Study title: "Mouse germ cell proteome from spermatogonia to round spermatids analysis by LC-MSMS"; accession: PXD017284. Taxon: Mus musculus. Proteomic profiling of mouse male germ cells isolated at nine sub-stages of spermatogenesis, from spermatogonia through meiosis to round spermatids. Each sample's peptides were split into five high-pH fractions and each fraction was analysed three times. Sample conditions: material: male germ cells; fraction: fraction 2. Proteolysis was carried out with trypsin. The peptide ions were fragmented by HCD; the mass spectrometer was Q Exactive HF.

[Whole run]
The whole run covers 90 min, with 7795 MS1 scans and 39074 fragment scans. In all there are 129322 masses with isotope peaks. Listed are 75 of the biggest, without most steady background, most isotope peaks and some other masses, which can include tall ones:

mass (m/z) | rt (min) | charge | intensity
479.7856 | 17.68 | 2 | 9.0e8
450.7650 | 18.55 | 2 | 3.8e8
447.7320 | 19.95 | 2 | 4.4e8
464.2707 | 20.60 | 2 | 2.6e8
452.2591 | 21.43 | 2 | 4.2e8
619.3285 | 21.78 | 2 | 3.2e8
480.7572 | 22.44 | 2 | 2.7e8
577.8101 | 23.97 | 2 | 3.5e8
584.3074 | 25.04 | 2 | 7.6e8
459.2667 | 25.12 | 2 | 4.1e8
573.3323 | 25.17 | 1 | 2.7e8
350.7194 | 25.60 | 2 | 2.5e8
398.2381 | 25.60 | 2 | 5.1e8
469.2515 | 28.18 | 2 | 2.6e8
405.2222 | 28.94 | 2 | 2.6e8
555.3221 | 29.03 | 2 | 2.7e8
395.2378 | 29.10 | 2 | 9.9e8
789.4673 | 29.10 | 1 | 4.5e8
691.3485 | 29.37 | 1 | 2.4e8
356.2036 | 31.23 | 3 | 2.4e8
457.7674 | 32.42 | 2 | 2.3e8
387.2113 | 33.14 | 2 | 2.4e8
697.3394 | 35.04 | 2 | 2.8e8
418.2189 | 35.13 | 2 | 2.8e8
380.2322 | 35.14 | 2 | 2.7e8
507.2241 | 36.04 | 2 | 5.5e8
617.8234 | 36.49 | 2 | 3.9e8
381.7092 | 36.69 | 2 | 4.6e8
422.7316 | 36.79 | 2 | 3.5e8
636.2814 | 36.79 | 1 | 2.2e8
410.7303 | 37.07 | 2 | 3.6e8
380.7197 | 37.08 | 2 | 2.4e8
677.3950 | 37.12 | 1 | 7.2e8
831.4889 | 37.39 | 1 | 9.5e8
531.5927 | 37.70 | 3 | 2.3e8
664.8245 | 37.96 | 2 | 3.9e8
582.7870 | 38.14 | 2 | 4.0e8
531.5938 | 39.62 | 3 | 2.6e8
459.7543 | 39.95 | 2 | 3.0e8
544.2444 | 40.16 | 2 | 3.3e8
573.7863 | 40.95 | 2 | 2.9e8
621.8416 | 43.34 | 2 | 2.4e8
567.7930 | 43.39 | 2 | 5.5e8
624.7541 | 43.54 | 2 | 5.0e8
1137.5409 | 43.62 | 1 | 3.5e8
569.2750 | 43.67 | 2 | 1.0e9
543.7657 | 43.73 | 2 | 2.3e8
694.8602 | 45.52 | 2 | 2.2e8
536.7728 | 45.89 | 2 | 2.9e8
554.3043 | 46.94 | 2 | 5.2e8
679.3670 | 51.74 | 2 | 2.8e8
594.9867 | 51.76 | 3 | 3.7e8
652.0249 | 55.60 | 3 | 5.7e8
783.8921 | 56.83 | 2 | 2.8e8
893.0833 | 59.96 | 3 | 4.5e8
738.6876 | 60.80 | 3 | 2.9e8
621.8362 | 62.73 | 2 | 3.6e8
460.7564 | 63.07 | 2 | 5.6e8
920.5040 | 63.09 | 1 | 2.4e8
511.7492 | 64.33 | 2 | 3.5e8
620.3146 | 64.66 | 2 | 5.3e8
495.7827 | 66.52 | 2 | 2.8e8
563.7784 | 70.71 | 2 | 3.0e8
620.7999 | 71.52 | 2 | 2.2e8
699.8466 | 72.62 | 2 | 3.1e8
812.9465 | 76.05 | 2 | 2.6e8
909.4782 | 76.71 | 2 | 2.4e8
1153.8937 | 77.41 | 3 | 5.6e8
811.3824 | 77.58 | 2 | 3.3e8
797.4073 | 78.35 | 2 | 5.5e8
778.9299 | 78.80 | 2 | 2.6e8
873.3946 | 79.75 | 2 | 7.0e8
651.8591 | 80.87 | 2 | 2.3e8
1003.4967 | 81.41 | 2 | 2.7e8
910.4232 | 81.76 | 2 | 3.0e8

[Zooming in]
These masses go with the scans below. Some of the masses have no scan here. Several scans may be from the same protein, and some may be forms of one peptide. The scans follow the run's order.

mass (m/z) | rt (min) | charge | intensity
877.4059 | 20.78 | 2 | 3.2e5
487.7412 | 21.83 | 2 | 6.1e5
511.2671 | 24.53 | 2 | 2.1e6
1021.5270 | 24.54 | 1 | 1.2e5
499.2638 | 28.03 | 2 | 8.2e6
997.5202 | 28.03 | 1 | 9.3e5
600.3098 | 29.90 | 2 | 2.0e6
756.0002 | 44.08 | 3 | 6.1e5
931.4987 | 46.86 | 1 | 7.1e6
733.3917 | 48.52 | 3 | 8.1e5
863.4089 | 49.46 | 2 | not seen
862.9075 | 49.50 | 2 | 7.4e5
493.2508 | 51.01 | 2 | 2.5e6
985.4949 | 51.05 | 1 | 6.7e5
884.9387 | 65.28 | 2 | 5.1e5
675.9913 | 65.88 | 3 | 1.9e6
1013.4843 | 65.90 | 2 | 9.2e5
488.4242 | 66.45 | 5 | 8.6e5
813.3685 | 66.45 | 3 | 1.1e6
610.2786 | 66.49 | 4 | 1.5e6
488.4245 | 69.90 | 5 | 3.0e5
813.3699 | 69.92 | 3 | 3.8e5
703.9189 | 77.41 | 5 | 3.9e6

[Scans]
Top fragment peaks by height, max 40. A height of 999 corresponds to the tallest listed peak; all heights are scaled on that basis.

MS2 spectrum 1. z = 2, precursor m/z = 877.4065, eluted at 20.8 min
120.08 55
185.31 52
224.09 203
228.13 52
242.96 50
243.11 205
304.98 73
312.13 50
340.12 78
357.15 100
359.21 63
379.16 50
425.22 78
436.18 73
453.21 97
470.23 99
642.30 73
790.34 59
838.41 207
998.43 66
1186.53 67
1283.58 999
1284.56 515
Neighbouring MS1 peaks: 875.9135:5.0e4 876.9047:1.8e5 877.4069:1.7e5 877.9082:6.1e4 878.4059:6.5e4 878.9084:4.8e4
First choice: GGQNLPTSC(cam)PASHSSPR as its M+1 isotope, 90%
From: Centrosomal protein of 41 kDa (Cep41, Q99NF3)
Fragment assignments:
228.13  NL internal
243.11  b3
312.13  SHS internal
340.12  b4-NH3
357.15  b4
359.21  y3
453.21  b5-NH3
470.23  b5
642.30  y12^2
838.41  y8
998.43  y9
1186.53  y11
1283.58  y12

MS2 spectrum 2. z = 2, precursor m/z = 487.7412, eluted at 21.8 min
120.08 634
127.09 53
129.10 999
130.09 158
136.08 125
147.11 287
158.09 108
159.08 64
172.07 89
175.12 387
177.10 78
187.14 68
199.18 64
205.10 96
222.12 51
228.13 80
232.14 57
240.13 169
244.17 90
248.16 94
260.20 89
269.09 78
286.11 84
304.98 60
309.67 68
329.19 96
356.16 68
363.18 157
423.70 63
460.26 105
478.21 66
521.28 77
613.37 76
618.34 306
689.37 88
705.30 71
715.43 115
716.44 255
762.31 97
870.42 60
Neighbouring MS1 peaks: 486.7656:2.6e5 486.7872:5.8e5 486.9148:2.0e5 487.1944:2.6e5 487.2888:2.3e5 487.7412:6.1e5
First choice: NGNAPFAQR, 99%
From: Cytochrome c oxidase assembly factor 3 homolog, mitochondrial (Coa3, Q9D2R6)
Fragment assignments:
120.08  immonium F
158.09  y1-NH3
172.07  b2
175.12  y1
269.09  b3-NH3
286.11  b3
309.67  y5^2
521.28  y4
618.34  y5
689.37  y6

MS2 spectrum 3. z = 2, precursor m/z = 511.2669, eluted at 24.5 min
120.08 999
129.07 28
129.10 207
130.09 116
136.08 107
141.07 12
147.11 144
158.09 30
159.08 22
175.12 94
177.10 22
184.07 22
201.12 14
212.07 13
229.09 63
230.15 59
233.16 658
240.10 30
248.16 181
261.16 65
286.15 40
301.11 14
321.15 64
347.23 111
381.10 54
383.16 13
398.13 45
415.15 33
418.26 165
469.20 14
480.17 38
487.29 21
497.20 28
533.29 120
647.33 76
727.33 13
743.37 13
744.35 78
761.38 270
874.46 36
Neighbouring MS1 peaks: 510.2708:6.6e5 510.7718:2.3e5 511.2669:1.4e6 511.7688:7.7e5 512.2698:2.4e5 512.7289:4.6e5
First choice: FINNN(deam)AVTK, 98%
From: Cullin-1 (Cul1, Q9WTX6)
Fragment assignments:
120.08  immonium F
129.10  y1-H2O
130.09  y1-NH3
147.11  y1
201.12  y4-NH3^2
229.09  NN internal
230.15  y2-H2O
233.16  a2
248.16  y2
261.16  b2
301.11  NN(deam)A internal
347.23  y3
415.15  NNN(deam)A internal
418.26  y4
533.29  y5
647.33  y6
743.37  y7-H2O
744.35  y7-NH3
761.38  y7
874.46  y8

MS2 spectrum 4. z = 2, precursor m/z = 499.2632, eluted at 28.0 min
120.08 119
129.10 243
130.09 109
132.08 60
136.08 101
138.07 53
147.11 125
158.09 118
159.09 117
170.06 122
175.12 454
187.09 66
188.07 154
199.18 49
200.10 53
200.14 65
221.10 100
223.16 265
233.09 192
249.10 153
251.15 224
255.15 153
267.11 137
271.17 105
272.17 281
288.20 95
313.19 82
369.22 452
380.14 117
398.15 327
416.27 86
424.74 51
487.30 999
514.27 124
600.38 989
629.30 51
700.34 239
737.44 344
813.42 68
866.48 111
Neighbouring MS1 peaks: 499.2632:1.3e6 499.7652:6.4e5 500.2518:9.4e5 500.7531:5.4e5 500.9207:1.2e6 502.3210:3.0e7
First choice: MEHLAQLR, 99%
From: Ribosomal RNA-processing protein 7 homolog A (Rrp7a, Q9D1C9)
Fragment assignments:
158.09  y1-NH3
175.12  y1
200.10  AQ internal
223.16  HL-CO internal
233.09  a2
249.10  EH-H2O internal
251.15  HL internal
267.11  EH internal
271.17  y2-NH3
288.20  y2
313.19  LAQ internal
369.22  y6^2
380.14  b3-H2O
398.15  b3
424.74  y7-H2O^2
487.30  y4
600.38  y5
737.44  y6
866.48  y7

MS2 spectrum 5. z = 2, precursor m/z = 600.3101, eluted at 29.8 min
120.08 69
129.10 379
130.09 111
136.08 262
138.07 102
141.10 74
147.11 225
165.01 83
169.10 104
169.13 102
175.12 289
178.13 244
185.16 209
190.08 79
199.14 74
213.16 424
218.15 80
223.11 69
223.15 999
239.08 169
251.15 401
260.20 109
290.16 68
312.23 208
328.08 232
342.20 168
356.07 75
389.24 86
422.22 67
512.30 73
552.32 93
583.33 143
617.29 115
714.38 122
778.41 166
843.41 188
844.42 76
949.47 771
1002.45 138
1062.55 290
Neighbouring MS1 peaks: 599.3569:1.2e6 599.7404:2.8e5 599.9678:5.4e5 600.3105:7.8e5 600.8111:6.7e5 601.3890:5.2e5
First choice: HIGNPEYLTR, 99%
From: Centrosomal protein of 41 kDa (Cep41, Q99NF3)
Fragment assignments:
136.08  immonium Y
175.12  y1
223.15  a2
251.15  b2
290.16  b3-H2O
422.22  b4
552.32  y4
778.41  y6
949.47  y8
1062.55  y9

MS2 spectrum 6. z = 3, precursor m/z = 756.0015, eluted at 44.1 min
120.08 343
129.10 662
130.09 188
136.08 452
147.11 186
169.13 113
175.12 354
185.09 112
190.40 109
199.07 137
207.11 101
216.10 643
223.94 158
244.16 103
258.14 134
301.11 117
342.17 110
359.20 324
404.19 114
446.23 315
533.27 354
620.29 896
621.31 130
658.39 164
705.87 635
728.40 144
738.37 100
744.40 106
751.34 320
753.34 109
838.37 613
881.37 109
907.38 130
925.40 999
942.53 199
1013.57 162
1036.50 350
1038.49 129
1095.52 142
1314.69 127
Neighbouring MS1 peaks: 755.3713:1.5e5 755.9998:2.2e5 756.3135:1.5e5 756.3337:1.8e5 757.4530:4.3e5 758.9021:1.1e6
First choice: SQSFNTDTTTSGISSMSSSPSR as its M+1 isotope, 99%
From: Rapamycin-insensitive companion of mTOR (Rictor, Q6QI06)
Fragment assignments:
120.08  immonium F
175.12  y1
185.09  SP internal
199.07  b2-NH3
216.10  b2
258.14  SGI internal
342.17  y3-NH3
359.20  y3
446.23  y4
533.27  y5
620.29  y6
751.34  y7
838.37  y8
881.37  b8
925.40  y9
1038.49  y10
1095.52  y11

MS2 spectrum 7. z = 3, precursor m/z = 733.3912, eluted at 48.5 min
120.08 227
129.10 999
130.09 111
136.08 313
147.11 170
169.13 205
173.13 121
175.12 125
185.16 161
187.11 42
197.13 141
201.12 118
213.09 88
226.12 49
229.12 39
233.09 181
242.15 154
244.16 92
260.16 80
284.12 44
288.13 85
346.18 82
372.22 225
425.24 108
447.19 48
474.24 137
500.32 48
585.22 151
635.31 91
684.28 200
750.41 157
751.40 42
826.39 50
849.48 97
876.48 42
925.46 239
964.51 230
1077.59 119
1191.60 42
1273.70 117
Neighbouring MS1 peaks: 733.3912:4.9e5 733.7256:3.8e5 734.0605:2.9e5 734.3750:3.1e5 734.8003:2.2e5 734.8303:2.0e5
First choice: LKPDEGGEVPVLN(deam)VSYKPQK, 99%
From: ATP-binding cassette sub-family E member 1 (Abce1, P61222)
Fragment assignments:
129.10  y1-H2O
130.09  y1-NH3
136.08  immonium Y
147.11  y1
169.13  VP-CO internal
187.11  VS internal
197.13  VP internal
201.12  EV-CO internal
213.09  PD internal
226.12  PQ internal
229.12  EV internal
242.15  y4-NH3^2
372.22  y3
425.24  y7^2
474.24  y8-NH3^2
500.32  y4
585.22  PDEGGE internal
750.41  y6
751.40  y13^2
826.39  b8
849.48  y7
925.46  b9
964.51  y8
1077.59  y9
1273.70  y11

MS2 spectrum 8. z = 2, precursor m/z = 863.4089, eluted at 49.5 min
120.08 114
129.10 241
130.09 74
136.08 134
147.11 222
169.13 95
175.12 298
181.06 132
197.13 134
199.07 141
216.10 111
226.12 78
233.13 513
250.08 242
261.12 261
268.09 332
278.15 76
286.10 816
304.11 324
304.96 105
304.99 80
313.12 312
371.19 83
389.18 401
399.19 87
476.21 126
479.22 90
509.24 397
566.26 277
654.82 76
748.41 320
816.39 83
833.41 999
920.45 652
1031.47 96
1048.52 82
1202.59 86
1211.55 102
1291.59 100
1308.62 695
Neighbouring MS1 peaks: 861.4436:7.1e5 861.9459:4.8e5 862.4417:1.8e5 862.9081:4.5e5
First choice: ESSLPYQSPGLSNSMK as its M+1 isotope, 99%
From: Histone-lysine N-methyltransferase, H3 lysine-79 specific (Dot1l, H9LAN6)
Fragment assignments:
129.10  y1-H2O
130.09  y1-NH3
136.08  immonium Y
147.11  y1
199.07  b2-H2O
216.10  QS internal
261.12  y2-NH3
278.15  y2
286.10  b3-H2O
304.11  b3
389.18  PYQ internal
399.19  b4-H2O
476.21  PYQS internal
479.22  y4
566.26  y5
654.82  y12^2
816.39  y8-NH3
833.41  y8
920.45  y9
1031.47  y10-NH3
1048.52  y10
1291.59  y12-NH3
1308.62  y12

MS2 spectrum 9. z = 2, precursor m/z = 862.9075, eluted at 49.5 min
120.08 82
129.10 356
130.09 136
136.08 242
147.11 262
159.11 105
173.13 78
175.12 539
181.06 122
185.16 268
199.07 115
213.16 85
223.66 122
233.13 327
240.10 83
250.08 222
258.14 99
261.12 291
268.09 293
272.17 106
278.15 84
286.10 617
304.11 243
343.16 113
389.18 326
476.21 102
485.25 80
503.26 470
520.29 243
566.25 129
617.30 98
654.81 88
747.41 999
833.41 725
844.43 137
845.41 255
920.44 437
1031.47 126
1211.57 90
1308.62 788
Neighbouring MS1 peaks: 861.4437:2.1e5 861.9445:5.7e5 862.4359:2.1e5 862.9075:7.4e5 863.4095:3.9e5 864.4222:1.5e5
First choice: ESSLPYQSPGLSNSMK, 99%
From: Histone-lysine N-methyltransferase, H3 lysine-79 specific (Dot1l, H9LAN6)
Fragment assignments:
129.10  y1-H2O
130.09  y1-NH3
136.08  immonium Y
147.11  y1
199.07  b2-H2O
258.14  GLS internal
261.12  y2-NH3
278.15  y2
286.10  b3-H2O
304.11  b3
389.18  PYQ internal
476.21  PYQS internal
566.25  y5
654.81  y12^2
833.41  y8
920.44  y9
1031.47  y10-NH3
1211.57  y11
1308.62  y12

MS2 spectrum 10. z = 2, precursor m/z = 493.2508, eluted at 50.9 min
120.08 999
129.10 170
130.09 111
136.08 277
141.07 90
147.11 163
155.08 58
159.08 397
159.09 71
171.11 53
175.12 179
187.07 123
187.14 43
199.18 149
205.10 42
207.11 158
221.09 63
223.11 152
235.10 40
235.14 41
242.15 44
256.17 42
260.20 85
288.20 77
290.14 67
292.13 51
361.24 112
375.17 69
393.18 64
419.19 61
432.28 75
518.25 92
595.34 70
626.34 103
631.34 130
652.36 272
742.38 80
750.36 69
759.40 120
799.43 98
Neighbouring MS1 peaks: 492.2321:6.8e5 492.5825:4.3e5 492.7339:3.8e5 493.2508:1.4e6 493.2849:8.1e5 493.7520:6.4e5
First choice: DAFGYATLK, 99%
From: Rapamycin-insensitive companion of mTOR (Rictor, Q6QI06)
Fragment assignments:
120.08  immonium F
129.10  y1-H2O
130.09  y1-NH3
136.08  immonium Y
147.11  y1
159.08  a2
187.07  b2
205.10  FG internal
207.11  YA-CO internal
221.09  GY internal
235.10  YA internal
260.20  y2
292.13  GYA internal
361.24  y3
393.18  GYAT internal
432.28  y4
595.34  y5
652.36  y6
799.43  y7

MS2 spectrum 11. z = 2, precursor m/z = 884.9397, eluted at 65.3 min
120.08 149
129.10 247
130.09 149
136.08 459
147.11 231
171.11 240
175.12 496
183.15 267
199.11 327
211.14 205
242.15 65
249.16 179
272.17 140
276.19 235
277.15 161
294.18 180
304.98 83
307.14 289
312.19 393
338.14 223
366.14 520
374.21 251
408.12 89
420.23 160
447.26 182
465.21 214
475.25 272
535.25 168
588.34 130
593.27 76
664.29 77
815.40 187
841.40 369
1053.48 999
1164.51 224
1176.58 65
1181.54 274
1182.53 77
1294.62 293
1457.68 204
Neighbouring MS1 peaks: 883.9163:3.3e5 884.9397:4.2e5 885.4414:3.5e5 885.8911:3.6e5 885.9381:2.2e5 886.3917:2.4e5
First choice: TPIYLQPDTYSSLDR, 99%
From: RelA-associated inhibitor (Ppp1r13l, Q5I1X5)
Fragment assignments:
136.08  immonium Y
171.11  a2
175.12  y1
183.15  PI-CO internal
199.11  b2
211.14  PI internal
242.15  LQ internal
249.16  IY-CO internal
277.15  IY internal
294.18  b3-H2O
312.19  b3
374.21  PIY internal
447.26  a4
475.25  b4
588.34  b5
841.40  y7
1053.48  y9
1164.51  y10-NH3
1181.54  y10
1294.62  y11
1457.68  y12

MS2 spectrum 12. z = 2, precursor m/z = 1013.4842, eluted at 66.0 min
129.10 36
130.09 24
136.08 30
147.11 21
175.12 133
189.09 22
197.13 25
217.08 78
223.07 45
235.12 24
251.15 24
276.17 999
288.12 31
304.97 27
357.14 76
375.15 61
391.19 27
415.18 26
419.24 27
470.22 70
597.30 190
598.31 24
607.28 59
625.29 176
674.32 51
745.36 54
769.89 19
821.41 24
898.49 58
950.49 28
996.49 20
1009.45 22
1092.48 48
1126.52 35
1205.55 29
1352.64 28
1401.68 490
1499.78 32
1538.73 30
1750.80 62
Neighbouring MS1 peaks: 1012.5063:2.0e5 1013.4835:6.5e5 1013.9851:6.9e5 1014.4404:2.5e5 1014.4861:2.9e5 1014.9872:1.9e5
First choice: SEASLHPVLMSEAPWN(deam)TR, 99%
From: Actin-like protein 6A (Actl6a, Q9Z2N8)
Fragment assignments:
175.12  y1
189.09  a2
197.13  PV internal
217.08  b2
235.12  HP internal
251.15  LH internal
276.17  y2
288.12  b3
357.14  b4-H2O
375.15  b4
391.19  y3
470.22  b5-H2O
597.30  a6
607.28  b6-H2O
625.29  b6
674.32  y5
745.36  y6
821.41  b8
1092.48  y9
1205.55  y10
1352.64  b13
1401.68  y12
1538.73  y13
1750.80  b16

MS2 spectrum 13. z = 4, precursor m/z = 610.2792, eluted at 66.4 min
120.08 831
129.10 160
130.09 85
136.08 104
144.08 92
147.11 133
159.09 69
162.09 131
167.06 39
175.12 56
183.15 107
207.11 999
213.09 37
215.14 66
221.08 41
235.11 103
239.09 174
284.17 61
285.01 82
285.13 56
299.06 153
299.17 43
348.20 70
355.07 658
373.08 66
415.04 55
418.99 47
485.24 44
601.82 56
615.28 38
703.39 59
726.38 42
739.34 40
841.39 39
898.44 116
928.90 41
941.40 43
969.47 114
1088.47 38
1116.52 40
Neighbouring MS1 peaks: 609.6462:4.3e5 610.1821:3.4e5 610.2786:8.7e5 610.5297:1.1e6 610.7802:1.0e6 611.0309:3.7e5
First choice: SFPLHFDEN(deam)SFFAGDKNEAHK, 90%
From: ERO1-like protein alpha (Ero1a, Q8R180)
Fragment assignments:
120.08  immonium F
129.10  y1-H2O
130.09  y1-NH3
147.11  y1
162.09  y4^3
207.11  a2
235.11  b2
284.17  y2
285.13  HF internal
348.20  PLH internal
485.24  y9^2
726.38  y6
739.34  PLHFDE internal
898.44  y8
928.90  y16^2
969.47  y9
1088.47  b9
1116.52  y10

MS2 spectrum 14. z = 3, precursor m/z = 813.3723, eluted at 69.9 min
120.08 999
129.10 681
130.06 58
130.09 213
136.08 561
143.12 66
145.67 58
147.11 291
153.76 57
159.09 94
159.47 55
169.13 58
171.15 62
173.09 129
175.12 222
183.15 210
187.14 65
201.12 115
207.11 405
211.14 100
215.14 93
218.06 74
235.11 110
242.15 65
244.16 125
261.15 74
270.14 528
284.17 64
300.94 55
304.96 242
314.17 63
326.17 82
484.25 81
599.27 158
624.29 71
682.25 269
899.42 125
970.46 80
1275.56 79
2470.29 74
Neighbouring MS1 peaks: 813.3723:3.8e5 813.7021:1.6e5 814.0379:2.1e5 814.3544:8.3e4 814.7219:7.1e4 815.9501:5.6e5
The same neutral mass as scan 13, in a different charge state, but 4 min later. A modification may sit on another residue here, which would move the fragments between the two sites. Recurring here: scan 13's b2, y1 and y2.
First choice: SFPLHFDENSFFAGDKN(deam)EAHK, 90%
From: ERO1-like protein alpha (Ero1a, Q8R180)
Fragment assignments:
120.08  immonium F
129.10  y1-H2O
130.09  y1-NH3
147.11  y1
207.11  a2
235.11  b2
284.17  y2
484.25  y4
624.29  y11-NH3^2
899.42  y8
970.46  y9

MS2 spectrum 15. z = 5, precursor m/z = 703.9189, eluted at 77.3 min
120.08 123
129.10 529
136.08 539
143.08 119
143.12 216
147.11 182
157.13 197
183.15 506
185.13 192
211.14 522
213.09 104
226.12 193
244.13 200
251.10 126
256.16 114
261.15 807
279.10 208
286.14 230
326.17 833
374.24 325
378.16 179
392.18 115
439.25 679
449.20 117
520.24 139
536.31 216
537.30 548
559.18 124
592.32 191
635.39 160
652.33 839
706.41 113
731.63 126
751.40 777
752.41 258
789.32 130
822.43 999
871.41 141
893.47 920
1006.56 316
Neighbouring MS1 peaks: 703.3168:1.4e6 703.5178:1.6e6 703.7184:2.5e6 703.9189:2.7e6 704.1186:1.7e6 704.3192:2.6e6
First choice: no reliable match

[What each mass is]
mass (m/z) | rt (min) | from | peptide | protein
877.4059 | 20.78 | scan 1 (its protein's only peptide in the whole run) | GGQNLPTSC(cam)PASHSSPR as its M+1 isotope | Cep41 (rests on one peptide)
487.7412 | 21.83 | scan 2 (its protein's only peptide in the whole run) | NGNAPFAQR | Coa3 (rests on one peptide)
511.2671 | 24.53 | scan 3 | FINNN(deam)AVTK | Cul1
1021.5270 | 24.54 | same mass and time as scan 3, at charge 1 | FINNN(deam)AVTK | Cul1
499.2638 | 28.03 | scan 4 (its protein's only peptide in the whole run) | MEHLAQLR | Rrp7a (rests on one peptide)
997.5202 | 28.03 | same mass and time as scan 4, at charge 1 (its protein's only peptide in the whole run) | MEHLAQLR | Rrp7a (rests on one peptide)
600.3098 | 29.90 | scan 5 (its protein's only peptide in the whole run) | HIGNPEYLTR | Cep41 (rests on one peptide)
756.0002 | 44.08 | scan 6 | SQSFNTDTTTSGISSMSSSPSR as its M+1 isotope | Rictor
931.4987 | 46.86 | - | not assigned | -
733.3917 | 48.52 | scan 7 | LKPDEGGEVPVLN(deam)VSYKPQK | Abce1
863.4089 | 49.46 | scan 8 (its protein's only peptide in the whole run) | ESSLPYQSPGLSNSMK as its M+1 isotope | Dot1l (rests on one peptide)
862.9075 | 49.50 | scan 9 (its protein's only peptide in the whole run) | ESSLPYQSPGLSNSMK | Dot1l (rests on one peptide)
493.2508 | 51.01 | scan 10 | DAFGYATLK | Rictor
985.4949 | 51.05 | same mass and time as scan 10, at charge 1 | DAFGYATLK | Rictor
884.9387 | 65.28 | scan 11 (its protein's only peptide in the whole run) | TPIYLQPDTYSSLDR | Ppp1r13l (rests on one peptide)
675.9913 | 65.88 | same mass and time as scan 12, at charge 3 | SEASLHPVLMSEAPWN(deam)TR | Actl6a
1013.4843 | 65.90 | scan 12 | SEASLHPVLMSEAPWN(deam)TR | Actl6a
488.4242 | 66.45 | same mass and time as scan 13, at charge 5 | SFPLHFDEN(deam)SFFAGDKNEAHK | Ero1a
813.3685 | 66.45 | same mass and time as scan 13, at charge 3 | SFPLHFDEN(deam)SFFAGDKNEAHK | Ero1a
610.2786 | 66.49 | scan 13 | SFPLHFDEN(deam)SFFAGDKNEAHK | Ero1a
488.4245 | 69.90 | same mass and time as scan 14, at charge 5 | SFPLHFDENSFFAGDKN(deam)EAHK | Ero1a
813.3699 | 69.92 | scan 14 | SFPLHFDENSFFAGDKN(deam)EAHK | Ero1a
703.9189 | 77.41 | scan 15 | not assigned | -

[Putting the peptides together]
- Scans 1 and 5: 2 peptides of Centrosomal protein of 41 kDa (Cep41, Q99NF3). These scans cover residues 6-15 and 344-360 of its 373 residues.
- Scans 6 and 10: 2 peptides of Rapamycin-insensitive companion of mTOR (Rictor, Q6QI06). These scans cover residues 1216-1237 and 1325-1333 of its 1708 residues.